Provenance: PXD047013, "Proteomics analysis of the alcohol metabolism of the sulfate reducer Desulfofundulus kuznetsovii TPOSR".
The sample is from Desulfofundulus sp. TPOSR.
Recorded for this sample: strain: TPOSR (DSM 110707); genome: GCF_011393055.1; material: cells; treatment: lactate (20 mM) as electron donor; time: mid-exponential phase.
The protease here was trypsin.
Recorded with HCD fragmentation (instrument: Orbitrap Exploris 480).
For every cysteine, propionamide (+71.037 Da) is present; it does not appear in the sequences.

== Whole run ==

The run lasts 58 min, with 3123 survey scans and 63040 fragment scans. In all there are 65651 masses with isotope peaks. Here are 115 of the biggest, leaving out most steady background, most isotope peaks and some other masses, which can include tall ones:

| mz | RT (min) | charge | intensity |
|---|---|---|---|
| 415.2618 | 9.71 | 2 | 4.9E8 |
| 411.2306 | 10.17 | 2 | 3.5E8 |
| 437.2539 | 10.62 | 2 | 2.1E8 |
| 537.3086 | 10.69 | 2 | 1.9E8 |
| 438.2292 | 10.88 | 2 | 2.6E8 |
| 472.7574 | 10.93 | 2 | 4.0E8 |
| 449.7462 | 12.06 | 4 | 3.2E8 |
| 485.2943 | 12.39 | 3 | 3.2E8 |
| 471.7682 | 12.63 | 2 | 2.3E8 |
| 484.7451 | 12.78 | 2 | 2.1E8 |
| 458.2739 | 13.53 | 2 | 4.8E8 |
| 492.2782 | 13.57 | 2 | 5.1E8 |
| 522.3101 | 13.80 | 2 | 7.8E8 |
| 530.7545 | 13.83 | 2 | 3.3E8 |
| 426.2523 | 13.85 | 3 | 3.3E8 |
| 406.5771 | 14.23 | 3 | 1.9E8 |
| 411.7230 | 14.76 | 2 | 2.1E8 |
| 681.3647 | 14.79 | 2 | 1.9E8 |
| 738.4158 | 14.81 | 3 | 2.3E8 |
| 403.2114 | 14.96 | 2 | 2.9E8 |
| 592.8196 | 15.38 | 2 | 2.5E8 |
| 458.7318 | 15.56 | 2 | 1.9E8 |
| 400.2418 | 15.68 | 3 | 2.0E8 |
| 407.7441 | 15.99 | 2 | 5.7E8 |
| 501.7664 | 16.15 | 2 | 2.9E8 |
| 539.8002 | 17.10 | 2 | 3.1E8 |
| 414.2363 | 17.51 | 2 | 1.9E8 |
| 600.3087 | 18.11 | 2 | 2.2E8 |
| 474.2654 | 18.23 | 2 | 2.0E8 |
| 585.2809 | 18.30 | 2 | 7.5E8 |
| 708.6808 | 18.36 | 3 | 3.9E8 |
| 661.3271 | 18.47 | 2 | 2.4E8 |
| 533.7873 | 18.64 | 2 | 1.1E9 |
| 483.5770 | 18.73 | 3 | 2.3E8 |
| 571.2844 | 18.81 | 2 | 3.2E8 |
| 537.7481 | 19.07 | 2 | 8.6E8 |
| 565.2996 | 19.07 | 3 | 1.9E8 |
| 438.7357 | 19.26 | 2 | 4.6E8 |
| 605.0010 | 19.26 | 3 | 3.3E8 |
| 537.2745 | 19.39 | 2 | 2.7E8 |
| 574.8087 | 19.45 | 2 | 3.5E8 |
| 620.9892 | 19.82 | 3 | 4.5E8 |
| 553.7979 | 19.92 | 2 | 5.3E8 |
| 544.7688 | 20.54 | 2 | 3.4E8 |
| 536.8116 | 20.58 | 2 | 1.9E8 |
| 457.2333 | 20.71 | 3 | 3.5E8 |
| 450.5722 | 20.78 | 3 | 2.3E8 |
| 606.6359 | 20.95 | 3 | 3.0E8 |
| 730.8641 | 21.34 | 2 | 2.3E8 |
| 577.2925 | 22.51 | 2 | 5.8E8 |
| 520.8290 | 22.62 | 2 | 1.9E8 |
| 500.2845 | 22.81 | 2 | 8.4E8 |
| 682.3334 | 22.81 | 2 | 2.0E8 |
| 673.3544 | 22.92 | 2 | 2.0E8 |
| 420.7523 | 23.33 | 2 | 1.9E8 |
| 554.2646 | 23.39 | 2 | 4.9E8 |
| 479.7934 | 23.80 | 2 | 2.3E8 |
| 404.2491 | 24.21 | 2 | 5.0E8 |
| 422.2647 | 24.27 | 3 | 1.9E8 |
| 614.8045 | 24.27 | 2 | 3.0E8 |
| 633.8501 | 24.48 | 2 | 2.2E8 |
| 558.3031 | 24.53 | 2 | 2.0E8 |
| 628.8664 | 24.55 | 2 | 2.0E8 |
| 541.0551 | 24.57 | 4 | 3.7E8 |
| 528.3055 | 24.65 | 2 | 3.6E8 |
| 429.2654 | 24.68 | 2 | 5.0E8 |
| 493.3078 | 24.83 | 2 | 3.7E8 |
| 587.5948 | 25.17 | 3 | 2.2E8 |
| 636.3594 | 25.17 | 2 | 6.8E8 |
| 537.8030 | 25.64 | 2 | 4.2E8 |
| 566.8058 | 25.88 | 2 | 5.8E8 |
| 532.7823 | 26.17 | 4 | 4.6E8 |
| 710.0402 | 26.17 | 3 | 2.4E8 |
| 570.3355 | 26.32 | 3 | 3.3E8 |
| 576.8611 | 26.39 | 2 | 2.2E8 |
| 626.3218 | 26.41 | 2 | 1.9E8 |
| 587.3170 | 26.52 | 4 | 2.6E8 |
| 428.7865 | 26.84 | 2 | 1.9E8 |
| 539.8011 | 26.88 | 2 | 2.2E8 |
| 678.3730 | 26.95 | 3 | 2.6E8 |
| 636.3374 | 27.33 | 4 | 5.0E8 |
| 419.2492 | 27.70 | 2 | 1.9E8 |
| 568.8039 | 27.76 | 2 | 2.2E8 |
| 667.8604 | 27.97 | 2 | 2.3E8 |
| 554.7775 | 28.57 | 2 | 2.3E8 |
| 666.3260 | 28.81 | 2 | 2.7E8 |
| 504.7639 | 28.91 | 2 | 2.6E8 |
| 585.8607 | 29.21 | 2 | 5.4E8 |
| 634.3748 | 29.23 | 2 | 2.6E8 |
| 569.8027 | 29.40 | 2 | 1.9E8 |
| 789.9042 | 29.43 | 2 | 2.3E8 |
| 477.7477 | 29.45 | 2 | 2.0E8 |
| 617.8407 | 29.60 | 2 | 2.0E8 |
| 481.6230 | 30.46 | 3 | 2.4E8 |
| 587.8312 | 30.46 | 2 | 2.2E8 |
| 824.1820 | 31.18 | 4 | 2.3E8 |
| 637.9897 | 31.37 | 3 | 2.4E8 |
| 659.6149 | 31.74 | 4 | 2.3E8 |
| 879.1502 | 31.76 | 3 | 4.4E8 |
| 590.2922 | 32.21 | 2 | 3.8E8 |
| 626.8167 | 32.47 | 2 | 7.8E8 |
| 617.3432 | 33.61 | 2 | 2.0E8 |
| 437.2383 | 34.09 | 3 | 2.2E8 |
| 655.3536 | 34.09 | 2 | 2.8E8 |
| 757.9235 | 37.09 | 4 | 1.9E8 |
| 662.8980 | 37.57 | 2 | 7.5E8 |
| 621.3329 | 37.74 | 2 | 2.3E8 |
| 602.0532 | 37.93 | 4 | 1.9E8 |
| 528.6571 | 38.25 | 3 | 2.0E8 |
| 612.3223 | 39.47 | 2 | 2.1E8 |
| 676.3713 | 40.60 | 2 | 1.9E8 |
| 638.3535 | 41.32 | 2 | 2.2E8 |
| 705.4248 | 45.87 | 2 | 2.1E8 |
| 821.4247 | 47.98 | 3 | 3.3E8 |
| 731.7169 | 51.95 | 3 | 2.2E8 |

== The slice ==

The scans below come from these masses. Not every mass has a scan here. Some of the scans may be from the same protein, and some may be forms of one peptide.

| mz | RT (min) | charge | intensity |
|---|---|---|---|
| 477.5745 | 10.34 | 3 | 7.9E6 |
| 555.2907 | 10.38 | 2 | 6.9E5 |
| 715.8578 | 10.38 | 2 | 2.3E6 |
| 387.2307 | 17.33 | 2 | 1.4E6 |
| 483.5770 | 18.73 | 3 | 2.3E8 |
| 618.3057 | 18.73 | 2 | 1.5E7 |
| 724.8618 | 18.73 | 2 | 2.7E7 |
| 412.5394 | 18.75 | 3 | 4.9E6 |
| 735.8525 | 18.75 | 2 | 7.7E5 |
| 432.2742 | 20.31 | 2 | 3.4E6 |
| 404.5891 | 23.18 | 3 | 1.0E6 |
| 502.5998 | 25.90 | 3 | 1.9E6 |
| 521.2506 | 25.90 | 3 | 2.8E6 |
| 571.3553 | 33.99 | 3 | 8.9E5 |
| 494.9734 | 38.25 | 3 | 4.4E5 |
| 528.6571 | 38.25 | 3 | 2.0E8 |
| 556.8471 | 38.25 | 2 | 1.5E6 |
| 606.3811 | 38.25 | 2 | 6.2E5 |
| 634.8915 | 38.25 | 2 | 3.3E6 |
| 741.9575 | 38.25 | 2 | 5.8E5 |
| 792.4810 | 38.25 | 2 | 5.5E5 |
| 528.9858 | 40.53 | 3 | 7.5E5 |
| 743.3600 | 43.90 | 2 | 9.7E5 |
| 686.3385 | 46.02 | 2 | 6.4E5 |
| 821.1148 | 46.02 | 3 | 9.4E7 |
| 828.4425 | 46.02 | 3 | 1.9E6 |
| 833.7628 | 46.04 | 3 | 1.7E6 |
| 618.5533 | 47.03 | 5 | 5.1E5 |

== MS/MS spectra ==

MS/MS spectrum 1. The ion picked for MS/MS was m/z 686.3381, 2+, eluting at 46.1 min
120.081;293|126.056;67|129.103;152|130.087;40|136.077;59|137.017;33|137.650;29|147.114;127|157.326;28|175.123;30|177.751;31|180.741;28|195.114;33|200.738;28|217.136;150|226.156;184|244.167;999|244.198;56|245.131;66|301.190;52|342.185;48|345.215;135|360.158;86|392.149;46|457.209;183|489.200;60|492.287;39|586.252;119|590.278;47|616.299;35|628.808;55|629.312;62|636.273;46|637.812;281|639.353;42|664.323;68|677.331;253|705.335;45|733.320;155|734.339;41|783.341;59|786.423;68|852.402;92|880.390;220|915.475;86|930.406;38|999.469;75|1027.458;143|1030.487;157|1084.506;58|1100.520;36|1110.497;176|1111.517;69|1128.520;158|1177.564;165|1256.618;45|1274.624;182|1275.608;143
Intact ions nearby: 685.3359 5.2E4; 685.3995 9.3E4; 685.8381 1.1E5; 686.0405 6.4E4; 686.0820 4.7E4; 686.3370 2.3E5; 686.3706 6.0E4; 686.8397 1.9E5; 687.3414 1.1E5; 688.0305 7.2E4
Putative IDs:
* PPFDEFFFTPK, probability 99%
Protein: sulfate adenylyltransferase (SAMN02745219_03055, A0A1M6L4S9, Desulfofundulus thermosubterraneus)
Interpreted peaks: 120.081 (imm(F)) | 129.103 (y1-H2O) | 130.087 (y1-NH3) | 147.114 (y1) | 195.114 (b2) | 217.136 (internal PF-CO) | 226.156 (y2-H2O) | 244.167 (y2) | 245.131 (internal PF) | 342.185 (b3) | 345.215 (y3) | 360.158 (internal PFD) | 392.149 (internal FDE) | 457.209 (b4) | 489.200 (internal PFDE) | 492.287 (y4) | 586.252 (b5) | 628.808 (y10-H2O(2+)) | 629.312 (y10-H2O(2+) iso1) | 636.273 (internal PFDEF) | 637.812 (y10(2+)) | 639.353 (y5) | 677.331 (precursor-H2O(2+)) | 733.320 (b6) | 783.341 (internal PFDEFF) | 786.423 (y6) | 852.402 (a7) | 880.390 (b7) | 915.475 (y7) | 999.469 (a8) | 1027.458 (b8) | 1030.487 (y8) | 1100.520 (a9) | 1110.497 (b9-H2O) | 1128.520 (b9) | 1177.564 (y9) | 1256.618 (y10-H2O) | 1274.624 (y10)

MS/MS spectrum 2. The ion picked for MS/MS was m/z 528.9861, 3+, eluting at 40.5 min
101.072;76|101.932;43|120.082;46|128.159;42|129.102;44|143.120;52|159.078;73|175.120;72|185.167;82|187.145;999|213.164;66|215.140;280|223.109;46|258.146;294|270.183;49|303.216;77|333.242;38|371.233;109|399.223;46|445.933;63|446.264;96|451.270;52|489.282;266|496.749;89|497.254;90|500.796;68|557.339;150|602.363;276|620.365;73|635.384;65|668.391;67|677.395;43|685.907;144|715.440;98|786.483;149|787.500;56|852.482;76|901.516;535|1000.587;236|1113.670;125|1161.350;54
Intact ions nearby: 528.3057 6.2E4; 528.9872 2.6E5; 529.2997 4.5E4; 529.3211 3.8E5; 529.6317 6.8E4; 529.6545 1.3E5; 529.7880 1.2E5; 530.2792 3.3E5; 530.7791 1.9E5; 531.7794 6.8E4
Putative IDs:
* TLTGVLVN(+0.98)AIIGEKR, probability 99%
Protein: sulfate adenylyltransferase (SAMN02745219_03055, A0A1M6L4S9, Desulfofundulus thermosubterraneus)
Interpreted peaks: 159.078 (internal TG) | 175.120 (y1) | 187.145 (a2) | 215.140 (b2) | 258.146 (internal EK) | 270.183 (internal GVL) | 303.216 (y2) | 371.233 (internal LTGV) | 399.223 (internal LVN(+0.98)A) | 489.282 (y4) | 500.796 (y9(2+)) | 557.339 (y10(2+)) | 602.363 (y5) | 635.384 (y12(2+)) | 677.395 (y13-NH3(2+)) | 685.907 (y13(2+)) | 786.483 (y7) | 852.482 (b9-H2O) | 901.516 (y8) | 1000.587 (y9) | 1113.670 (y10)

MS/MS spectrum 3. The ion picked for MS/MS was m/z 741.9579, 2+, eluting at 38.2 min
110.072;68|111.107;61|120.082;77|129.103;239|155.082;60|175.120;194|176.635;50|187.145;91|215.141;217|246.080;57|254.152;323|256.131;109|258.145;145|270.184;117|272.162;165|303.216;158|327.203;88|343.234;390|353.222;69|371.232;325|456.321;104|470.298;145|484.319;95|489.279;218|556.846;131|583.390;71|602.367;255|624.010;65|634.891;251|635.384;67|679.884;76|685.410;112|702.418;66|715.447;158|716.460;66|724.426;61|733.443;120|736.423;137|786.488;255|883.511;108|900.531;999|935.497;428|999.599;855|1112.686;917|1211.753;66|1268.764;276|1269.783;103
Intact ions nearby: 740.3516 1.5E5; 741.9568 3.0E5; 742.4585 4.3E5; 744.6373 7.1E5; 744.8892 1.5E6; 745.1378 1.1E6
Against scan 2, the neutral mass is about 102.04 Da lighter. The peaks in common include scan 2's y1, y2, y4, y5 and y7. Moved by the same mass, divided by the ion's charge: scan 2's y13(2+) to 634.891 (y12(2+) here).
Putative IDs:
* LTGVLVNAIIGEKR, probability 99%
Protein: sulfate adenylyltransferase (SAMN02745219_03055, A0A1M6L4S9, Desulfofundulus thermosubterraneus)
Interpreted peaks: 175.120 (y1) | 187.145 (a2) | 215.141 (b2) | 254.152 (b3-H2O) | 258.145 (internal EK) | 270.184 (internal GVL) | 272.162 (b3) | 303.216 (y2) | 327.203 (internal LVN) | 343.234 (a4) | 353.222 (b4-H2O) | 371.232 (b4) | 456.321 (a5) | 484.319 (b5) | 489.279 (y4) | 556.846 (y10(2+)) | 583.390 (b6) | 602.367 (y5) | 634.891 (y12(2+)) | 685.410 (y13(2+)) | 715.447 (y6) | 733.443 (precursor-NH3(2+)) | 786.488 (y7) | 883.511 (y8-NH3) | 900.531 (y8) | 999.599 (y9) | 1112.686 (y10) | 1211.753 (y11) | 1268.764 (y12)

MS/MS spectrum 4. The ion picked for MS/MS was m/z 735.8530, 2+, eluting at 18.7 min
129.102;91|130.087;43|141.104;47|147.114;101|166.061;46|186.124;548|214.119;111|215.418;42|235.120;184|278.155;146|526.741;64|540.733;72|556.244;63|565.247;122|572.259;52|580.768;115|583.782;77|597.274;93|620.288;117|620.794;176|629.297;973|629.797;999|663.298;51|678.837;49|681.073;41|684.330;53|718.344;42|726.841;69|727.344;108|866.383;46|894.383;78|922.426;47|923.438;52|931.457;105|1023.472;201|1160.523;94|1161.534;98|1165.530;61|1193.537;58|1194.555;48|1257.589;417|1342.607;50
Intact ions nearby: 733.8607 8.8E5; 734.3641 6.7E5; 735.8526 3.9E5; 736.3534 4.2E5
Putative IDs:
* NVPHTGHEWLMK, carrying a sodium ion in place of a proton (+21.982 Da) at an undetermined site, probability 90%
Protein: sulfate adenylyltransferase (SAMN02745219_03055, A0A1M6L4S9, Desulfofundulus thermosubterraneus)
Interpreted peaks: 129.102 (y1-H2O) | 130.087 (y1-NH3) | 147.114 (y1) | 186.124 (a2) | 214.119 (b2) | 235.120 (internal PH) | 278.155 (y2) | 540.733 (b9(2+)) | 572.259 (y9-NH3(2+)) | 580.768 (y9(2+)) | 597.274 (b10(2+)) | 620.288 (y10-H2O(2+)) | 620.794 (y10-H2O(2+) iso1) | 629.297 (y10(2+)) | 629.797 (y10(2+) iso1) | 678.837 (y11(2+)) | 726.841 (precursor-H2O(2+)) | 727.344 (precursor-NH3(2+)) | 894.383 (b8) | 922.426 (y7) | 1023.472 (y8) | 1160.523 (y9) | 1161.534 (y9 iso1) | 1193.537 (b10) | 1257.589 (y10)

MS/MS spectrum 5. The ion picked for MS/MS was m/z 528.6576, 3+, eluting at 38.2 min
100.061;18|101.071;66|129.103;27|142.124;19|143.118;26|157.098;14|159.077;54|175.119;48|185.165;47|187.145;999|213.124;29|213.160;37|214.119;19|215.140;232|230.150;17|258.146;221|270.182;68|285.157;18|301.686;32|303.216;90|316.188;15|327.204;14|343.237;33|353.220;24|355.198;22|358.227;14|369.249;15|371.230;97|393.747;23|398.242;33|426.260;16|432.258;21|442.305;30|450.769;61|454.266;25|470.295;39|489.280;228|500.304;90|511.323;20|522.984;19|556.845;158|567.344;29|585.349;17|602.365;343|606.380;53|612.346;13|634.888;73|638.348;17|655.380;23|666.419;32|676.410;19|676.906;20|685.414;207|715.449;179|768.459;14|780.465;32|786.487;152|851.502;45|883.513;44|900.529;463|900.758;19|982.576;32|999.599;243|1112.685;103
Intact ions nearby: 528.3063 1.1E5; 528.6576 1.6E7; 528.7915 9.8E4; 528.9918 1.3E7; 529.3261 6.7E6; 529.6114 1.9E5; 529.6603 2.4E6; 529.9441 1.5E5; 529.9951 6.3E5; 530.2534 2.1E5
Relative to scan 2, the neutral mass is about 0.99 Da lighter. Shared peaks include that scan's b2, y1, y2, y4, y5 and y7. Moved by the same mass, divided by the ion's charge: scan 2's y8 to 900.529, y9 to 999.599, y9(2+) to 500.304, y10 to 1112.685, y10(2+) to 556.845.
Putative IDs:
* TLTGVLVNAIIGEKR, probability 99%
Protein: sulfate adenylyltransferase (SAMN02745219_03055, A0A1M6L4S9, Desulfofundulus thermosubterraneus)
Interpreted peaks: 129.103 (internal GV-CO) | 157.098 (internal GV) | 159.077 (internal TG) | 175.119 (y1) | 185.165 (internal VL-CO) | 187.145 (a2) | 213.160 (internal VL) | 214.119 (internal VN) | 215.140 (b2) | 230.150 (internal EK-CO) | 258.146 (internal EK) | 270.182 (internal GVL) | 285.157 (internal VNA) | 301.686 (y5(2+)) | 303.216 (y2) | 316.188 (b3) | 327.204 (internal LVN) | 355.198 (b4-H2O) | 358.227 (y6(2+)) | 369.249 (internal GVLV) | 371.230 (internal LTGV) | 393.747 (y7(2+)) | 398.242 (internal LVNA) | 432.258 (y3) | 450.769 (y8(2+)) | 454.266 (b5-H2O) | 489.280 (y4) | 500.304 (y9(2+)) | 522.984 (precursor-NH3(3+)) | 556.845 (y10(2+)) | 602.365 (y5) | 606.380 (y11(2+)) | 634.888 (y12(2+)) | 666.419 (b7-H2O) | 676.410 (y13-H2O(2+)) | 676.906 (y13-NH3(2+)) | 685.414 (y13(2+)) | 715.449 (y6) | 780.465 (b8-H2O) | 786.487 (y7) | 851.502 (b9-H2O) | 900.529 (y8) | 999.599 (y9) | 1112.685 (y10)

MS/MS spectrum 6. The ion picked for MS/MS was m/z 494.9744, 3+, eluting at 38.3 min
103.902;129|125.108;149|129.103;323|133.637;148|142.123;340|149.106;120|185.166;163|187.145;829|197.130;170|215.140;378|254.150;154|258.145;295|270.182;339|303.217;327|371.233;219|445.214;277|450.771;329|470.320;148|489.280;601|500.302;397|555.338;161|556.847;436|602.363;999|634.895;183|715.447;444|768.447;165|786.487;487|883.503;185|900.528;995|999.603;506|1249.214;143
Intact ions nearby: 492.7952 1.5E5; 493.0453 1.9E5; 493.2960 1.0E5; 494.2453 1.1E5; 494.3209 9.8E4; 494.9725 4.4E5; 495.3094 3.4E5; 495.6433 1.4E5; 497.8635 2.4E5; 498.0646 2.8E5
Same neutral mass as scan 3, at another charge and at about the same time. The peaks in common include that scan's y4, y5, y6, y7, y8, y9, y10(2+) and y12(2+).
Putative IDs:
* LTGVLVNAIIGEKR, probability 99%
Protein: sulfate adenylyltransferase (SAMN02745219_03055, A0A1M6L4S9, Desulfofundulus thermosubterraneus)
Interpreted peaks: 187.145 (a2) | 197.130 (b2-H2O) | 215.140 (b2) | 254.150 (b3-H2O) | 258.145 (internal EK) | 270.182 (internal GVL) | 303.217 (y2) | 371.233 (b4) | 450.771 (y8(2+)) | 489.280 (y4) | 500.302 (y9(2+)) | 556.847 (y10(2+)) | 602.363 (y5) | 634.895 (y12(2+)) | 715.447 (y6) | 786.487 (y7) | 883.503 (y8-NH3) | 900.528 (y8) | 999.603 (y9)

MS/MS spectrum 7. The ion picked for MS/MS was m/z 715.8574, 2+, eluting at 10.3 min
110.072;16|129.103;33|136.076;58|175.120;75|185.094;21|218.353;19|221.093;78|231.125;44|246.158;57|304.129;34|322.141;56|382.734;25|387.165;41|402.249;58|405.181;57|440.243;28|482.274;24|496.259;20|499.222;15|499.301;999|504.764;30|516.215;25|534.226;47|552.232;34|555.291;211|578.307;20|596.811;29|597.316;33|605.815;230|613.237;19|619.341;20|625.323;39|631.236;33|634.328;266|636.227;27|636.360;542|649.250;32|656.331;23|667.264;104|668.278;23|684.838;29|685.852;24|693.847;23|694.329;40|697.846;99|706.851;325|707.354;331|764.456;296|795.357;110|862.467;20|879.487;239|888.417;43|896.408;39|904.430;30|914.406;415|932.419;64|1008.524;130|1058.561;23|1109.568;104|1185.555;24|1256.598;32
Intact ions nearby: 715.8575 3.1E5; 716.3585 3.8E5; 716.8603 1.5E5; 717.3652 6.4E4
Putative IDs:
* YGTTEDKHPGVAR, probability 99%
Protein: sulfate adenylyltransferase (SAMN02745219_03055, A0A1M6L4S9, Desulfofundulus thermosubterraneus)
Interpreted peaks: 110.072 (imm(H)) | 136.076 (imm(Y)) | 175.120 (y1) | 221.093 (b2) | 246.158 (y2) | 304.129 (b3-H2O) | 322.141 (b3) | 382.734 (y7(2+)) | 402.249 (y4) | 405.181 (b4-H2O) | 440.243 (y8(2+)) | 482.274 (y5-NH3) | 496.259 (y9-NH3(2+)) | 499.301 (y5) | 504.764 (y9(2+)) | 534.226 (b5-H2O) | 552.232 (b5) | 555.291 (y10(2+)) | 596.811 (y11-H2O(2+)) | 597.316 (y11-H2O(2+) iso1) | 605.815 (y11(2+)) | 619.341 (y6-NH3) | 625.323 (y12-H2O(2+)) | 634.328 (y12(2+)) | 636.360 (y6) | 649.250 (b6-H2O) | 667.264 (b6) | 706.851 (precursor-H2O(2+)) | 707.354 (precursor-NH3(2+)) | 764.456 (y7) | 795.357 (b7) | 862.467 (y8-NH3) | 879.487 (y8) | 914.406 (b8-H2O) | 932.419 (b8) | 1008.524 (y9) | 1109.568 (y10) | 1185.555 (b11) | 1256.598 (b12)

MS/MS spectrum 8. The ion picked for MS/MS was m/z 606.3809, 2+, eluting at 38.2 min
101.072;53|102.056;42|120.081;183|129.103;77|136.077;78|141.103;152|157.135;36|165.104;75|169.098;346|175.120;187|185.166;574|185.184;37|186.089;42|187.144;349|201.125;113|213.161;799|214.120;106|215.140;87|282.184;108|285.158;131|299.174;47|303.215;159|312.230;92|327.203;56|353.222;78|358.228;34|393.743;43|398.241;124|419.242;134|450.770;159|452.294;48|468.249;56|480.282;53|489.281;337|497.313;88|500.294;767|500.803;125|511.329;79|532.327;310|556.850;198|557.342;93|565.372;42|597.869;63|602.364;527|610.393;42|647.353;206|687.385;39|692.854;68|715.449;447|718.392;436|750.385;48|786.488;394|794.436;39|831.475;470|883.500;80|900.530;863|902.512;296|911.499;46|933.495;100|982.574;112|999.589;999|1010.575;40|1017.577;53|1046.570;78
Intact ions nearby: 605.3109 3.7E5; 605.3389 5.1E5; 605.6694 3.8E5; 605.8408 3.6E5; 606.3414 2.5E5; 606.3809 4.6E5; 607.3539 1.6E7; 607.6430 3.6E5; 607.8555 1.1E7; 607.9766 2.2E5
Against scan 3, this peptide measures about 271.15 Da lighter. The two peak together, so the shorter may have broken off the longer in the ion source. Recurring here: scan 3's y1, y2, y4, y5, y6, y7, y8 and y10(2+). Shifted by that mass: scan 3's b5 to 213.161 (b2 here), b6 to 312.230 (b3 here).
Putative IDs:
* VLVNAIIGEKR, probability 99%
Protein: sulfate adenylyltransferase (SAMN02745219_03055, A0A1M6L4S9, Desulfofundulus thermosubterraneus)
Interpreted peaks: 102.056 (imm(E)) | 175.120 (y1) | 185.166 (a2) | 186.089 (internal NA) | 213.161 (b2) | 214.120 (internal VN) | 285.158 (internal VNA) | 299.174 (internal NAI) | 303.215 (y2) | 312.230 (b3) | 327.203 (internal LVN) | 358.228 (y6(2+)) | 393.743 (y7(2+)) | 398.241 (internal LVNA) | 450.770 (y8(2+)) | 480.282 (b5-NH3) | 489.281 (y4) | 497.313 (b5) | 556.850 (y10(2+)) | 597.869 (precursor-NH3(2+)) | 602.364 (y5) | 610.393 (b6) | 715.449 (y6) | 786.488 (y7) | 883.500 (y8-NH3) | 900.530 (y8) | 982.574 (y9-NH3)

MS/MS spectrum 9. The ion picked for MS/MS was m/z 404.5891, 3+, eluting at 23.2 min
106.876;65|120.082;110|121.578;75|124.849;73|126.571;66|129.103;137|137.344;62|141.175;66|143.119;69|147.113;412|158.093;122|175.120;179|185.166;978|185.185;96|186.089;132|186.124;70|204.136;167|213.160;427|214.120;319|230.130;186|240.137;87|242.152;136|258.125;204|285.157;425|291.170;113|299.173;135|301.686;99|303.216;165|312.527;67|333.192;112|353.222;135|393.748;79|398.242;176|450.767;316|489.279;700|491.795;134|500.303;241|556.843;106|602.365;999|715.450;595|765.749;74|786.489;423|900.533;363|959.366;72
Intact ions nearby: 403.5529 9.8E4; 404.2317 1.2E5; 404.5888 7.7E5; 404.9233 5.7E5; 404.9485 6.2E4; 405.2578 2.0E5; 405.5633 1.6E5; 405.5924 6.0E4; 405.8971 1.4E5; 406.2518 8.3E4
The same neutral mass as scan 8, at another charge, but 15 min earlier. Shared peaks include that scan's y4, y5, y6, y7, y7(2+), y8, y8(2+) and y10(2+).
Putative IDs:
* VLVNAIIGEKR, probability 99%
Protein: sulfate adenylyltransferase (SAMN02745219_03055, A0A1M6L4S9, Desulfofundulus thermosubterraneus)
Interpreted peaks: 158.093 (y1-NH3) | 175.120 (y1) | 185.166 (a2) | 186.089 (internal NA) | 186.124 (internal VN-CO) | 213.160 (b2) | 214.120 (internal VN) | 285.157 (internal VNA) | 299.173 (internal NAI) | 301.686 (y5(2+)) | 303.216 (y2) | 393.748 (y7(2+)) | 398.242 (internal LVNA) | 450.767 (y8(2+)) | 489.279 (y4) | 491.795 (y9-NH3(2+)) | 500.303 (y9(2+)) | 556.843 (y10(2+)) | 602.365 (y5) | 715.450 (y6) | 786.489 (y7) | 900.533 (y8)

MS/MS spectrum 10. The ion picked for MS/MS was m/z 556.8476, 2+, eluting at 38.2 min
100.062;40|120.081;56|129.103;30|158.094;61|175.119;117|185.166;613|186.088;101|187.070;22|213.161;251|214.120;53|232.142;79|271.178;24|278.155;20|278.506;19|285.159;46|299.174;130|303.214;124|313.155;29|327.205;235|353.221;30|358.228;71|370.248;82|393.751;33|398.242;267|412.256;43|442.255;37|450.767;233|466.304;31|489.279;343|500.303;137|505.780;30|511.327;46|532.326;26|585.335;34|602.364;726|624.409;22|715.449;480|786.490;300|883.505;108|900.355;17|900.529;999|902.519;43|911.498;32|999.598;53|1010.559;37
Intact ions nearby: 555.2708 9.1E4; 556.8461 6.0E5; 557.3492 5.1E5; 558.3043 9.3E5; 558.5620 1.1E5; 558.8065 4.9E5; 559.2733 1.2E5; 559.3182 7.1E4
Against scan 9, the neutral mass is about 99.06 Da lighter. The peaks in common include scan 9's y4, y5, y6, y7, y7(2+), y8, y8(2+) and y9(2+).
Putative IDs:
* LVNAIIGEKR, probability 99%
Protein: sulfate adenylyltransferase (SAMN02745219_03055, A0A1M6L4S9, Desulfofundulus thermosubterraneus)
Interpreted peaks: 158.094 (y1-NH3) | 175.119 (y1) | 185.166 (a2) | 186.088 (internal NA) | 187.070 (internal GE) | 213.161 (b2) | 214.120 (internal VN) | 285.159 (internal VNA) | 299.174 (internal NAI) | 303.214 (y2) | 327.205 (b3) | 358.228 (y6(2+)) | 370.248 (a4) | 393.751 (y7(2+)) | 398.242 (b4) | 412.256 (internal NAII) | 442.255 (y8-NH3(2+)) | 450.767 (y8(2+)) | 489.279 (y4) | 500.303 (y9(2+)) | 511.327 (b5) | 585.335 (y5-NH3) | 602.364 (y5) | 624.409 (b6) | 715.449 (y6) | 786.490 (y7) | 883.505 (y8-NH3) | 900.529 (y8) | 999.598 (y9)

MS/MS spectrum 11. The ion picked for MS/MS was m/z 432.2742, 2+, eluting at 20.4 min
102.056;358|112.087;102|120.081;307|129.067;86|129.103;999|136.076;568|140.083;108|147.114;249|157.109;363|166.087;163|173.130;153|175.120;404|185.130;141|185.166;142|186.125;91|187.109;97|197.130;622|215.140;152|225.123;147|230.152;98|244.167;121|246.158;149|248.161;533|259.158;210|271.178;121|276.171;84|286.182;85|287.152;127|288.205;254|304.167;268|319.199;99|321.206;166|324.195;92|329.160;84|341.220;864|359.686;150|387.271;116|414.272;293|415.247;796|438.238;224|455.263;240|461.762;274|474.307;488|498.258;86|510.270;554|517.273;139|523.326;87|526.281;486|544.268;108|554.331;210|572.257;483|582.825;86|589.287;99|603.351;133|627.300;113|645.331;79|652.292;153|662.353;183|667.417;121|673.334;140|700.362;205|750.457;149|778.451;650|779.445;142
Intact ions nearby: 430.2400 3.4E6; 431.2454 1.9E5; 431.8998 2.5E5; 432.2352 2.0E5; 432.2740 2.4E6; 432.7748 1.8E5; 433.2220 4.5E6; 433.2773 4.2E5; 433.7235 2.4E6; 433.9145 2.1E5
Putative IDs:
* IT(-18.01)LVNPPK, probability 90%
Protein: sulfate adenylyltransferase (SAMN02745219_03055, A0A1M6L4S9, Desulfofundulus thermosubterraneus)
Interpreted peaks: 129.103 (y1-H2O) | 147.114 (y1) | 197.130 (b2) | 244.167 (y2) | 324.195 (y3-NH3) | 341.220 (y3) | 438.238 (y4-NH3) | 455.263 (y4) | 523.326 (b5) | 554.331 (y5) | 603.351 (b6-NH3) | 667.417 (y6) | 750.457 (y7)

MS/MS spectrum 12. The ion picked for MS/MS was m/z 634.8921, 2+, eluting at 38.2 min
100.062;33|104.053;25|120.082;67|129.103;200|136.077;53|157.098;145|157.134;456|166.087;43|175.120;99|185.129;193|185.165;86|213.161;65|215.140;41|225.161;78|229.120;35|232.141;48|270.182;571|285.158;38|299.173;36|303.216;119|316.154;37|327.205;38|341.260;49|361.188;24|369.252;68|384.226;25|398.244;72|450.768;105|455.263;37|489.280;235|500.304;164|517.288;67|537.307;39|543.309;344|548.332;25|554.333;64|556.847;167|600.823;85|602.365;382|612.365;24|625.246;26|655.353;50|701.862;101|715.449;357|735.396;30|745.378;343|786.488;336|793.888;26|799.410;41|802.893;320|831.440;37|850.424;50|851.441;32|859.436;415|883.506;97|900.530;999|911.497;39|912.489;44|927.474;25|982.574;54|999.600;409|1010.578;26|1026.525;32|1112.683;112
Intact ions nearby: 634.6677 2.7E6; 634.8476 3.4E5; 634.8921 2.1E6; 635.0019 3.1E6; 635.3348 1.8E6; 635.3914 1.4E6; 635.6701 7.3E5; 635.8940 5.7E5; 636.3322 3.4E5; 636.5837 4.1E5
Compared with scan 8, the neutral mass is about 57.02 Da heavier. The two peak together, so the shorter may have broken off the longer in the ion source. Shared peaks include that scan's y2, y4, y5, y6, y7, y8, y8(2+) and y10(2+). Moved by the same mass: scan 8's b2 to 270.182 (b3 here), b3 to 369.252 (b4 here), b5 to 554.333 (b6 here).
Putative IDs:
* GVLVNAIIGEKR, probability 99%
Protein: sulfate adenylyltransferase (SAMN02745219_03055, A0A1M6L4S9, Desulfofundulus thermosubterraneus)
Interpreted peaks: 129.103 (a2) | 157.098 (b2) | 157.134 (internal AI-CO) | 175.120 (y1) | 185.129 (internal AI) | 185.165 (internal VL-CO) | 213.161 (internal VL) | 270.182 (b3) | 285.158 (internal VNA) | 299.173 (internal NAI) | 303.216 (y2) | 327.205 (internal LVN) | 369.252 (b4) | 398.244 (internal LVNA) | 450.768 (y8(2+)) | 489.280 (y4) | 500.304 (y9(2+)) | 537.307 (b6-NH3) | 548.332 (y10-NH3(2+)) | 554.333 (b6) | 556.847 (y10(2+)) | 602.365 (y5) | 715.449 (y6) | 786.488 (y7) | 883.506 (y8-NH3) | 900.530 (y8) | 982.574 (y9-NH3) | 999.600 (y9) | 1112.683 (y10)

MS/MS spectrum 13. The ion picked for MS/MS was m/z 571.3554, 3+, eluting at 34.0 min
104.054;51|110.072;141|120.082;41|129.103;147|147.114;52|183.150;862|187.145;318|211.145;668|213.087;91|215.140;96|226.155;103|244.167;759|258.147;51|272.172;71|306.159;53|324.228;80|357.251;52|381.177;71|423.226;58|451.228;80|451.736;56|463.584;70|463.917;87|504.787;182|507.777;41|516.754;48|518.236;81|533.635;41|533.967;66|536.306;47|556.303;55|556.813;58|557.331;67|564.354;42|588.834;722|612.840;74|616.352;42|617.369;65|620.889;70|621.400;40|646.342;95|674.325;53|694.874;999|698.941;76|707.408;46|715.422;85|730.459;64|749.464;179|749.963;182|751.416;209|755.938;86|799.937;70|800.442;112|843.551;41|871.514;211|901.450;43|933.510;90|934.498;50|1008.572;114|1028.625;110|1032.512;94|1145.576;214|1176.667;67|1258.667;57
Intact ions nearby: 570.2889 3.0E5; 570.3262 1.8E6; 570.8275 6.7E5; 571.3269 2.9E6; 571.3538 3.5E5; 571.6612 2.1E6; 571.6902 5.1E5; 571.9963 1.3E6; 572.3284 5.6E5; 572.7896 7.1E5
Relative to scan 5, this peptide measures about 128.09 Da heavier. The peaks in common include scan 5's b2. Shifted by that mass, divided by the ion's charge: that scan's y4 to 617.369 (y5 here), y5 to 730.459 (y6 here), y6 to 843.551 (y7 here), y8 to 1028.625 (y9 here), y9(2+) to 564.354 (y10(2+) here).
Putative IDs:
* TLTGVLVNAIIGEKRK, probability 90%
Protein: sulfate adenylyltransferase (SAMN02745219_03055, A0A1M6L4S9, Desulfofundulus thermosubterraneus)
Interpreted peaks: 129.103 (y1-H2O) | 147.114 (y1) | 187.145 (a2) | 215.140 (b2) | 272.172 (y4-NH3(2+)) | 564.354 (y10(2+)) | 617.369 (y5) | 620.889 (y11(2+)) | 698.941 (y13(2+)) | 730.459 (y6) | 749.464 (y14(2+)) | 749.963 (y14(2+) iso1) | 843.551 (y7) | 1028.625 (y9)
Probably co-isolated: LPLPDPAHGVVQMLPK (3+, m/z 571.33): 211.145 (b2) | 244.167 (y2) | 324.228 (b3) | 357.251 (y3) | 616.352 (y5) | 715.422 (y6) | 871.514 (y8) | 1008.572 (y9) | 1176.667 (y11)

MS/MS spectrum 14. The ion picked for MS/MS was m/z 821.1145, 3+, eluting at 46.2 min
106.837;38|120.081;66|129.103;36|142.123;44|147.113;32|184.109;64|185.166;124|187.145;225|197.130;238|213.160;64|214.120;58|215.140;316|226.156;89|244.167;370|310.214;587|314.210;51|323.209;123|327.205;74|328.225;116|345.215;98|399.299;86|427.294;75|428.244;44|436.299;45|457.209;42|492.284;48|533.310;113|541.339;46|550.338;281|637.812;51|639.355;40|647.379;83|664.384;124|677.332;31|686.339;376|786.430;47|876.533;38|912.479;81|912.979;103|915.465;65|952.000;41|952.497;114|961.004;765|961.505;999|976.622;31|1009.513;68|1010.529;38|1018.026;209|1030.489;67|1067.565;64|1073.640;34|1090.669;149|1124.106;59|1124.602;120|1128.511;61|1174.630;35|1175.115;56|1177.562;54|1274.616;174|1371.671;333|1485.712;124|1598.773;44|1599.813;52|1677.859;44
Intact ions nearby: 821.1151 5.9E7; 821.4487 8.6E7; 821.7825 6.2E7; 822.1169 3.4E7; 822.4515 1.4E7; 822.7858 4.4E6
Compared with scan 1, this peptide measures about 1089.66 Da heavier. The two peak together, so the shorter may have broken off the longer in the ion source. Shared peaks include scan 1's y4, y5, y6, y7, y8, y9, y10 and y10(2+).
Putative IDs:
* ITLVNPPKINPPFDEFFFTPK, probability 99%
Protein: sulfate adenylyltransferase (SAMN02745219_03055, A0A1M6L4S9, Desulfofundulus thermosubterraneus)
Interpreted peaks: 120.081 (imm(F)) | 129.103 (y1-H2O) | 147.113 (y1) | 185.166 (internal LV-CO) | 187.145 (a2) | 197.130 (b2-H2O) | 213.160 (internal LV) | 214.120 (internal VN) | 215.140 (b2) | 226.156 (y2-H2O) | 244.167 (y2) | 310.214 (b3-H2O) | 314.210 (internal TLV) | 323.209 (internal PPK) | 327.205 (y3-H2O) | 328.225 (b3) | 345.215 (y3) | 399.299 (a4) | 427.294 (b4) | 457.209 (internal PPFD) | 492.284 (y4) | 541.339 (b5) | 550.338 (internal PPKIN) | 637.812 (y10(2+)) | 639.355 (y5) | 677.332 (y11-H2O(2+)) | 686.339 (y11(2+)) | 786.430 (y6) | 912.479 (y15(2+)) | 912.979 (y15(2+) iso1) | 915.465 (y7) | 952.000 (y16-H2O(2+)) | 952.497 (y16-NH3(2+)) | 961.004 (y16(2+)) | 961.505 (y16(2+) iso1) | 976.622 (b9) | 1009.513 (y17-NH3(2+)) | 1018.026 (y17(2+)) | 1030.489 (y8) | 1067.565 (y18(2+)) | 1073.640 (b10-NH3) | 1090.669 (b10) | 1124.106 (y19(2+)) | 1124.602 (y19(2+) iso1) | 1174.630 (y20(2+)) | 1177.562 (y9) | 1274.616 (y10) | 1371.671 (y11) | 1485.712 (y12)

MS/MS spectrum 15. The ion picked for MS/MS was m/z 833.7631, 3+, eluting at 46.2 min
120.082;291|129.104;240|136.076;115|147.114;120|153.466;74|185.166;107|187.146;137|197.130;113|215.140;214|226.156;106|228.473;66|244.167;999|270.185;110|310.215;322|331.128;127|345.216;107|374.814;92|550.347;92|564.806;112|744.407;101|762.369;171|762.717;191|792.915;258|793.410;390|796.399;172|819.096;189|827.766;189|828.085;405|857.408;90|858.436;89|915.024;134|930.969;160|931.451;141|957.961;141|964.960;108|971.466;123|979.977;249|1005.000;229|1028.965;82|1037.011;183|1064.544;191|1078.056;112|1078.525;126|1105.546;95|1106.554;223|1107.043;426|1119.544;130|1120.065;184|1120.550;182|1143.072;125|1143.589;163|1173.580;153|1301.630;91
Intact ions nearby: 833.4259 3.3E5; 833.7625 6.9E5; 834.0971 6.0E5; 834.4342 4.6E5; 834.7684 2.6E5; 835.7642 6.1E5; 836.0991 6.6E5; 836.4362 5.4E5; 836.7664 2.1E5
Putative IDs:
* ITLVNPPKINPPFDEFFFTPK plus a calcium ion in place of two protons (+37.947 Da), site not determined, probability 40%
* none of these, probability 60%
Protein: sulfate adenylyltransferase (SAMN02745219_03055, A0A1M6L4S9, Desulfofundulus thermosubterraneus), if the peptide is right
Interpreted peaks: 120.082 (imm(F)) | 129.104 (y1-H2O) | 147.114 (y1) | 187.146 (a2) | 197.130 (b2-H2O) | 215.140 (b2) | 226.156 (y2-H2O) | 244.167 (y2) | 310.215 (b3-H2O) | 345.216 (y3) | 792.915 (b14(2+)) | 793.410 (b14(2+) iso1) | 827.766 (precursor-H2O(3+)) | 828.085 (precursor-NH3(3+)) | 930.969 (b16(2+)) | 931.451 (y15(2+)) | 971.466 (y16-NH3(2+)) | 979.977 (y16(2+)) | 1143.072 (y19(2+))

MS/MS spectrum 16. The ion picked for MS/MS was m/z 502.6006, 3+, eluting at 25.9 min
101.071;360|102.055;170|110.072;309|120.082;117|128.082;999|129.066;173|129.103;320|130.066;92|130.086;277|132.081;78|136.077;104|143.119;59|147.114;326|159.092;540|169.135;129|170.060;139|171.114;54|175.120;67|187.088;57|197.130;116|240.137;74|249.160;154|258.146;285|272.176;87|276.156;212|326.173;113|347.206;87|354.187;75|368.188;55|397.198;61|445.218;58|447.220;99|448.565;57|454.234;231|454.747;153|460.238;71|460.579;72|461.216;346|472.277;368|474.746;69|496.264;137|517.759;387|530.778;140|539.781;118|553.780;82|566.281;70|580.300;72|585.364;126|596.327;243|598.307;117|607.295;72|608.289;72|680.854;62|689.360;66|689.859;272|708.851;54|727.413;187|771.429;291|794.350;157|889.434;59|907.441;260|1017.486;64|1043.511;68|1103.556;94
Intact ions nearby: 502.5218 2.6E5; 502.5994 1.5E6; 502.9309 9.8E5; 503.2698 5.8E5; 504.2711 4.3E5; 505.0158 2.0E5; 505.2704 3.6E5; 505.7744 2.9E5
Putative IDs:
* GAWLST(-18.01)HGELPVEK, probability 80%
* GAWLS(-18.01)THGELPVEK, probability 10%
Positional isomers that this scan does not fully resolve.
Protein: sulfate adenylyltransferase (SAMN02745219_03055, A0A1M6L4S9, Desulfofundulus thermosubterraneus)
Interpreted peaks (first sequence): 101.071 (a2) | 102.055 (imm(E)) | 110.072 (imm(H)) | 129.066 (b2) | 129.103 (y1-H2O) | 130.066 (y2-NH3(2+)) | 130.086 (y1-NH3) | 147.114 (y1) | 159.092 (imm(W)) | 169.135 (internal PV-CO) | 197.130 (internal PV) | 258.146 (y2-H2O) | 276.156 (y2) | 326.173 (internal PVE) | 368.188 (b7(2+)) | 454.747 (y8(2+)) | 461.216 (b9(2+)) | 472.277 (y4) | 496.264 (y9(2+)) | 517.759 (b10(2+)) | 530.778 (y10-H2O(2+)) | 539.781 (y10(2+)) | 566.281 (b11(2+)) | 585.364 (y5) | 596.327 (y11(2+)) | 598.307 (b6) | 680.854 (y12-NH3(2+)) | 689.360 (y12(2+)) | 771.429 (y7)

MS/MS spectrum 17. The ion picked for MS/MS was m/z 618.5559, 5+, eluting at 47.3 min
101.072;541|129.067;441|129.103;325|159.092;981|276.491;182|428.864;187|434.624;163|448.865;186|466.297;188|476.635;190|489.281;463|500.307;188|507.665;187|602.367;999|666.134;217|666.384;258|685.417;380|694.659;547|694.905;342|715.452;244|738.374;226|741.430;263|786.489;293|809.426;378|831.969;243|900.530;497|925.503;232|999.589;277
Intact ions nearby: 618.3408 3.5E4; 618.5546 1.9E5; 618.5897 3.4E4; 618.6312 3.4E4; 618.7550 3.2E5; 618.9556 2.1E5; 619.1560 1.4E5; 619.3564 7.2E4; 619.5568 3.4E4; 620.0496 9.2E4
Relative to scan 5, this peptide measures about 1504.79 Da heavier. Recurring here: that scan's y4, y5, y6, y7, y8, y9(2+) and y13(2+).
Putative IDs:
* GAWLSTHGELPVEKTLTGVLVNAIIGEKR, probability 90%
Protein: sulfate adenylyltransferase (SAMN02745219_03055, A0A1M6L4S9, Desulfofundulus thermosubterraneus)
Interpreted peaks: 101.072 (a2) | 129.067 (b2) | 159.092 (imm(W)) | 489.281 (y4) | 500.307 (y9(2+)) | 602.367 (y5) | 685.417 (y13(2+)) | 715.452 (y6) | 786.489 (y7) | 900.530 (y8)

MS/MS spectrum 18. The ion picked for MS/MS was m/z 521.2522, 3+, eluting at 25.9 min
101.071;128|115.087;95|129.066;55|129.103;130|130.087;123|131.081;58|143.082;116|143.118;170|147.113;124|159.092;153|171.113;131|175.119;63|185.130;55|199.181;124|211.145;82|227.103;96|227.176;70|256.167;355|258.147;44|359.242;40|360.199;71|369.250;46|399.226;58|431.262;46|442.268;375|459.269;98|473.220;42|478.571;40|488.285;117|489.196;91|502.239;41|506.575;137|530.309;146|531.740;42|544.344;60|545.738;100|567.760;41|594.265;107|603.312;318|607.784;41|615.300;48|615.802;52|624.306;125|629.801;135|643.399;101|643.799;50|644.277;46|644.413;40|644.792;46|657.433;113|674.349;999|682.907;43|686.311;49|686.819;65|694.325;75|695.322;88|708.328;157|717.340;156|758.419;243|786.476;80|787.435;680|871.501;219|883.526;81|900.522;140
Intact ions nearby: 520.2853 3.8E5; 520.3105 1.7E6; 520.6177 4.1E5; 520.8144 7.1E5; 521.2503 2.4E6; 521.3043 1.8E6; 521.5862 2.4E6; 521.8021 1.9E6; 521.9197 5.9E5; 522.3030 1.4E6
Putative IDs:
* GAWLSTHGELPVEK and a calcium ion in place of two protons (+37.947 Da), position not fixed by the fragments, probability 90%
Protein: sulfate adenylyltransferase (SAMN02745219_03055, A0A1M6L4S9, Desulfofundulus thermosubterraneus)
Interpreted peaks: 101.071 (a2) | 129.066 (b2) | 129.103 (y1-H2O) | 130.087 (y1-NH3) | 147.113 (y1) | 159.092 (imm(W)) | 258.147 (y2-H2O) | 489.196 (b9(2+)) | 545.738 (b10(2+)) | 567.760 (y10(2+)) | 594.265 (b11(2+)) | 615.300 (y11-H2O(2+)) | 615.802 (y11-H2O(2+) iso1) | 624.306 (y11(2+)) | 643.799 (b12(2+)) | 717.340 (y12(2+))

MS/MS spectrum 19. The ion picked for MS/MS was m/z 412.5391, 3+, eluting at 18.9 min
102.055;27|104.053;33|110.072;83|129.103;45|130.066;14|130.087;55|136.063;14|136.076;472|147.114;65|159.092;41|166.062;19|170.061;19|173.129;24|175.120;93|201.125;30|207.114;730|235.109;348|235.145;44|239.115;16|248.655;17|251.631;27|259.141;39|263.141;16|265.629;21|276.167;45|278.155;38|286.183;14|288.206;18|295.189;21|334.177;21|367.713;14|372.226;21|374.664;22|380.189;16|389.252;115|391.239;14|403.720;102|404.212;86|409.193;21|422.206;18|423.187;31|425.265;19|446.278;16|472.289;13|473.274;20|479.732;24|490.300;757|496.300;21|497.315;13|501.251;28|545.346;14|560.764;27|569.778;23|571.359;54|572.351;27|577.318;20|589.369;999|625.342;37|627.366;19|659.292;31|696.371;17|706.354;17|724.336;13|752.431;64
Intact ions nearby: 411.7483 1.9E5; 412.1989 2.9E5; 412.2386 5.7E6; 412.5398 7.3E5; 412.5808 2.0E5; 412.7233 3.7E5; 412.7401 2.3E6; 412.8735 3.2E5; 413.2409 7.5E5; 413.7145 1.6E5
Against scan 4, the neutral mass is about 235.10 Da lighter. The two peak together, so the shorter may have broken off the longer in the ion source. Shared peaks include that scan's y1 and y2. Shifted by that mass, divided by the ion's charge: that scan's b8 to 659.292 (b6 here), b9(2+) to 423.187 (b7(2+) here), b10(2+) to 479.732 (b8(2+) here).
Putative IDs:
* PHTGHEWLMK, probability 90%
Protein: sulfate adenylyltransferase (SAMN02745219_03055, A0A1M6L4S9, Desulfofundulus thermosubterraneus)
Interpreted peaks: 102.055 (imm(E)) | 104.053 (imm(M)) | 110.072 (imm(H)) | 129.103 (y1-H2O) | 130.087 (y1-NH3) | 147.114 (y1) | 159.092 (imm(W)) | 265.629 (b5(2+)) | 278.155 (y2) | 380.189 (y9(3+)) | 391.239 (y3) | 423.187 (b7(2+)) | 479.732 (b8(2+)) | 501.251 (y8(2+)) | 569.778 (y9(2+)) | 577.318 (y4) | 659.292 (b6) | 706.354 (y5)

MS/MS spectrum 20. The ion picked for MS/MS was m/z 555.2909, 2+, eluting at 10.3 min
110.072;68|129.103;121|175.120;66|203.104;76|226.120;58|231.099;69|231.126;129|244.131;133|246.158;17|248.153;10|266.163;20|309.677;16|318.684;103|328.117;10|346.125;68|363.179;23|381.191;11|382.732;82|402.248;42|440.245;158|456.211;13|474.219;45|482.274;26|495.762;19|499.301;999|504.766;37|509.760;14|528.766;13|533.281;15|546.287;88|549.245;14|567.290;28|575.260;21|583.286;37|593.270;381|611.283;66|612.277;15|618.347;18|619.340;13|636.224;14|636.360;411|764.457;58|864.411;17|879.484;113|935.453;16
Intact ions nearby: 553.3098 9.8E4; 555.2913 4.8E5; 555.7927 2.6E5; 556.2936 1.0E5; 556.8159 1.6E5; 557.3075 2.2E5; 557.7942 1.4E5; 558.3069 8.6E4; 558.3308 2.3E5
Relative to scan 7, the neutral mass is about 321.13 Da lighter. The two peak together, so the shorter may have broken off the longer in the ion source. Recurring here: that scan's y4, y5, y6, y7, y7(2+), y8, y8(2+) and y9(2+). Moved by the same mass: that scan's b5 to 231.099 (b2 here), b6 to 346.125 (b3 here), b7 to 474.219 (b4 here), b8 to 611.283 (b5 here), b12 to 935.453 (b9 here).
Putative IDs:
* TEDKHPGVAR, probability 99%
Protein: sulfate adenylyltransferase (SAMN02745219_03055, A0A1M6L4S9, Desulfofundulus thermosubterraneus)
Interpreted peaks: 110.072 (imm(H)) | 175.120 (y1) | 203.104 (a2) | 231.099 (b2) | 244.131 (internal DK) | 246.158 (y2) | 266.163 (internal KH) | 318.684 (y6(2+)) | 328.117 (b3-H2O) | 346.125 (b3) | 381.191 (internal DKH) | 382.732 (y7(2+)) | 402.248 (y4) | 440.245 (y8(2+)) | 456.211 (b4-H2O) | 474.219 (b4) | 482.274 (y5-NH3) | 495.762 (y9-H2O(2+)) | 499.301 (y5) | 504.766 (y9(2+)) | 546.287 (precursor-H2O(2+)) | 583.286 (a5) | 593.270 (b5-H2O) | 611.283 (b5) | 619.340 (y6-NH3) | 636.360 (y6) | 764.457 (y7) | 879.484 (y8) | 935.453 (b9)

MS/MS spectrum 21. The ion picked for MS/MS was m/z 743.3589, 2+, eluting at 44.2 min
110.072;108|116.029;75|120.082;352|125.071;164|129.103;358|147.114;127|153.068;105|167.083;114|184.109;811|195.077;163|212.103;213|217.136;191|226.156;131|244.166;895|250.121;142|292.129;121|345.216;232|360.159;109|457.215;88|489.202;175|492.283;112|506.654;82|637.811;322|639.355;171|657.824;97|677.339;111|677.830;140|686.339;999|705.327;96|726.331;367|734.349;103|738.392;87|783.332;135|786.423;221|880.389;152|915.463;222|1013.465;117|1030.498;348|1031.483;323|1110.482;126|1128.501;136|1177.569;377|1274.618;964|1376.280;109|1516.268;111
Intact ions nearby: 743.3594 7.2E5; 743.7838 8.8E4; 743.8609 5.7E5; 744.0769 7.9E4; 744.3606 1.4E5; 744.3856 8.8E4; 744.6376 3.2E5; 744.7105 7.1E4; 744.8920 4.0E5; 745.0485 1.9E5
Against scan 1, this peptide measures about 114.04 Da heavier. Shared peaks include scan 1's y4, y5, y6, y7, y8, y9, y10 and y10(2+).
Putative IDs:
* NPPFDEFFFTPK, probability 99%
Protein: sulfate adenylyltransferase (SAMN02745219_03055, A0A1M6L4S9, Desulfofundulus thermosubterraneus)
Interpreted peaks: 120.082 (imm(F)) | 129.103 (y1-H2O) | 147.114 (y1) | 184.109 (a2) | 195.077 (b2-NH3) | 212.103 (b2) | 226.156 (y2-H2O) | 244.166 (y2) | 292.129 (b3-NH3) | 345.216 (y3) | 360.159 (internal PFD) | 457.215 (internal PPFD) | 489.202 (internal PFDE) | 492.283 (y4) | 637.811 (y10(2+)) | 639.355 (y5) | 677.339 (y11-H2O(2+)) | 677.830 (y11-NH3(2+)) | 686.339 (y11(2+)) | 734.349 (precursor-H2O(2+)) | 786.423 (y6) | 915.463 (y7) | 1013.465 (y8-NH3) | 1030.498 (y8) | 1177.569 (y9) | 1274.618 (y10)

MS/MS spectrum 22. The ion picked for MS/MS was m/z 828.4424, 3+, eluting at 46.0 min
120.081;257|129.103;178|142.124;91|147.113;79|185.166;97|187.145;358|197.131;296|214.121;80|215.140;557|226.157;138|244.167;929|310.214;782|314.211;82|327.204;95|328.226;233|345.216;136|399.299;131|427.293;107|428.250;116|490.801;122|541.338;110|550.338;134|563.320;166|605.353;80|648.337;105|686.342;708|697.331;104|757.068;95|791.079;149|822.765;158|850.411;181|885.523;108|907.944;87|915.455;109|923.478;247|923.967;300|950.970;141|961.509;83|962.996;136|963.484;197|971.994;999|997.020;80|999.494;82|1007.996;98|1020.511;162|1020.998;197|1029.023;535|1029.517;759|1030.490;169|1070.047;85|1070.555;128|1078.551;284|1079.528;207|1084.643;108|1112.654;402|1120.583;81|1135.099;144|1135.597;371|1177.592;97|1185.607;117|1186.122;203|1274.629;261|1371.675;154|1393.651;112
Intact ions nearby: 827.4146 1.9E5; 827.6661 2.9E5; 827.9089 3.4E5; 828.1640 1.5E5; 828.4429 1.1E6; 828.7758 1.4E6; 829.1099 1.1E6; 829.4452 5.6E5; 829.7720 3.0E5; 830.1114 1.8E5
Putative IDs: unknown

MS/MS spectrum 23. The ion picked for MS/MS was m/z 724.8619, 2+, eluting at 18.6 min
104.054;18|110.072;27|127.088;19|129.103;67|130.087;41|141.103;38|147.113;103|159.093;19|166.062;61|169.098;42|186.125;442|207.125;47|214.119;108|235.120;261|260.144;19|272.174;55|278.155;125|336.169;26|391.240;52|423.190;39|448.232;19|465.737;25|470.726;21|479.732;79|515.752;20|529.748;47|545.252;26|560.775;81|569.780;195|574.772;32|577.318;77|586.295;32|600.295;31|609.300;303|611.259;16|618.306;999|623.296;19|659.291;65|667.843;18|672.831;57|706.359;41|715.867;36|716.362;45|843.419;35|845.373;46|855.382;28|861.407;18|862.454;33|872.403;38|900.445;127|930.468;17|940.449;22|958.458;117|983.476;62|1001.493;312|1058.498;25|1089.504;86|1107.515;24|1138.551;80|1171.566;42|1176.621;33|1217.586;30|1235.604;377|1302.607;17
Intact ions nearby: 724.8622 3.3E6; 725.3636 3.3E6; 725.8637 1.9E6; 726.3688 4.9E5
Compared with scan 4, this peptide measures about 21.98 Da lighter. Shared peaks include that scan's b2, y1 and y2. Shifted by that mass, divided by the ion's charge: scan 4's b8 to 872.403, b9(2+) to 529.748, b10 to 1171.566, b10(2+) to 586.295, y7 to 900.445.
Putative IDs:
* NVPHTGHEWLMK, probability 99%
Protein: sulfate adenylyltransferase (SAMN02745219_03055, A0A1M6L4S9, Desulfofundulus thermosubterraneus)
Interpreted peaks: 104.054 (imm(M)) | 110.072 (imm(H)) | 129.103 (y1-H2O) | 130.087 (y1-NH3) | 147.113 (y1) | 159.093 (imm(W)) | 186.125 (a2) | 207.125 (internal PH-CO) | 214.119 (b2) | 235.120 (internal PH) | 260.144 (y2-H2O) | 278.155 (y2) | 336.169 (internal PHT) | 391.240 (y3) | 448.232 (b4) | 529.748 (b9(2+)) | 560.775 (y9-H2O(2+)) | 569.780 (y9(2+)) | 577.318 (y4) | 586.295 (b10(2+)) | 609.300 (y10-H2O(2+)) | 618.306 (y10(2+)) | 659.291 (internal PHTGHE) | 667.843 (y11(2+)) | 706.359 (y5) | 843.419 (y6) | 855.382 (b8-NH3) | 872.403 (b8) | 900.445 (y7) | 983.476 (y8-H2O) | 1001.493 (y8) | 1138.551 (y9) | 1171.566 (b10) | 1217.586 (y10-H2O) | 1235.604 (y10) | 1302.607 (b11)

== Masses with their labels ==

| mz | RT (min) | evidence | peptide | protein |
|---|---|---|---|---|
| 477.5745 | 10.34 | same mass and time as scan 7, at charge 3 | YGTTEDKHPGVAR | sulfate adenylyltransferase (A0A1M6L4S9) |
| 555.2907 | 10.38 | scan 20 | TEDKHPGVAR | sulfate adenylyltransferase (A0A1M6L4S9) |
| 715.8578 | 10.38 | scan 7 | YGTTEDKHPGVAR | sulfate adenylyltransferase (A0A1M6L4S9) |
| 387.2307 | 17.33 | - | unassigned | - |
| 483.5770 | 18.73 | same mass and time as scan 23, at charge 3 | NVPHTGHEWLMK | sulfate adenylyltransferase (A0A1M6L4S9) |
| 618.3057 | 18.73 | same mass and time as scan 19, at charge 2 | PHTGHEWLMK | sulfate adenylyltransferase (A0A1M6L4S9) |
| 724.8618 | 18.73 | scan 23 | NVPHTGHEWLMK | sulfate adenylyltransferase (A0A1M6L4S9) |
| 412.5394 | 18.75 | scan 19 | PHTGHEWLMK | sulfate adenylyltransferase (A0A1M6L4S9) |
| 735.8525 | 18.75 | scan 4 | NVPHTGHEWLMK with a sodium ion in place of a proton (+21.982 Da); the site is not settled | sulfate adenylyltransferase (A0A1M6L4S9) |
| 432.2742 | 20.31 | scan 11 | IT(-18.01)LVNPPK | sulfate adenylyltransferase (A0A1M6L4S9) |
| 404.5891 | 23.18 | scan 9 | VLVNAIIGEKR | sulfate adenylyltransferase (A0A1M6L4S9) |
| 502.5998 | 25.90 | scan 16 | GAWLST(-18.01)HGELPVEK (site uncertain) | sulfate adenylyltransferase (A0A1M6L4S9) |
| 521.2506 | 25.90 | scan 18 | GAWLSTHGELPVEK + a calcium ion in place of two protons (+37.947 Da) (site open) | sulfate adenylyltransferase (A0A1M6L4S9) |
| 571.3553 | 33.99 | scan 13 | TLTGVLVNAIIGEKRK | sulfate adenylyltransferase (A0A1M6L4S9) |
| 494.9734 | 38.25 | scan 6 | LTGVLVNAIIGEKR | sulfate adenylyltransferase (A0A1M6L4S9) |
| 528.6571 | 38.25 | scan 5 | TLTGVLVNAIIGEKR | sulfate adenylyltransferase (A0A1M6L4S9) |
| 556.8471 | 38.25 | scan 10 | LVNAIIGEKR | sulfate adenylyltransferase (A0A1M6L4S9) |
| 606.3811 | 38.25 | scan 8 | VLVNAIIGEKR | sulfate adenylyltransferase (A0A1M6L4S9) |
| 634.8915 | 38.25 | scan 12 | GVLVNAIIGEKR | sulfate adenylyltransferase (A0A1M6L4S9) |
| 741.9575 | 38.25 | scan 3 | LTGVLVNAIIGEKR | sulfate adenylyltransferase (A0A1M6L4S9) |
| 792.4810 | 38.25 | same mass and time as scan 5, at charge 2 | TLTGVLVNAIIGEKR | sulfate adenylyltransferase (A0A1M6L4S9) |
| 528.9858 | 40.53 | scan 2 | TLTGVLVN(+0.98)AIIGEKR | sulfate adenylyltransferase (A0A1M6L4S9) |
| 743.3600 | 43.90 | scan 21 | NPPFDEFFFTPK | sulfate adenylyltransferase (A0A1M6L4S9) |
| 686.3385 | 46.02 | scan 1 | PPFDEFFFTPK | sulfate adenylyltransferase (A0A1M6L4S9) |
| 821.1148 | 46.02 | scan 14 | ITLVNPPKINPPFDEFFFTPK | sulfate adenylyltransferase (A0A1M6L4S9) |
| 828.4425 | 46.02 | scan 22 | unassigned | - |
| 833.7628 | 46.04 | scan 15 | ITLVNPPKINPPFDEFFFTPK with a calcium ion in place of two protons (+37.947 Da); the site is not settled (only a guess) | sulfate adenylyltransferase (A0A1M6L4S9), if the peptide is right |
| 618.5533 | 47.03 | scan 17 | GAWLSTHGELPVEKTLTGVLVNAIIGEKR | sulfate adenylyltransferase (A0A1M6L4S9) |

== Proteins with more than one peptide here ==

- Scans 1, 2, 3, 4, 5, 6, 7, 8, 9, 10, 11, 12, 13, 14, 16, 17, 18, 19, 20, 21 and 23: 16 peptides of sulfate adenylyltransferase (SAMN02745219_03055, A0A1M6L4S9, Desulfofundulus thermosubterraneus). These scans cover residues 130-142, 155-175 and 196-237 of its 420 residues. Scan 15 may belong here too.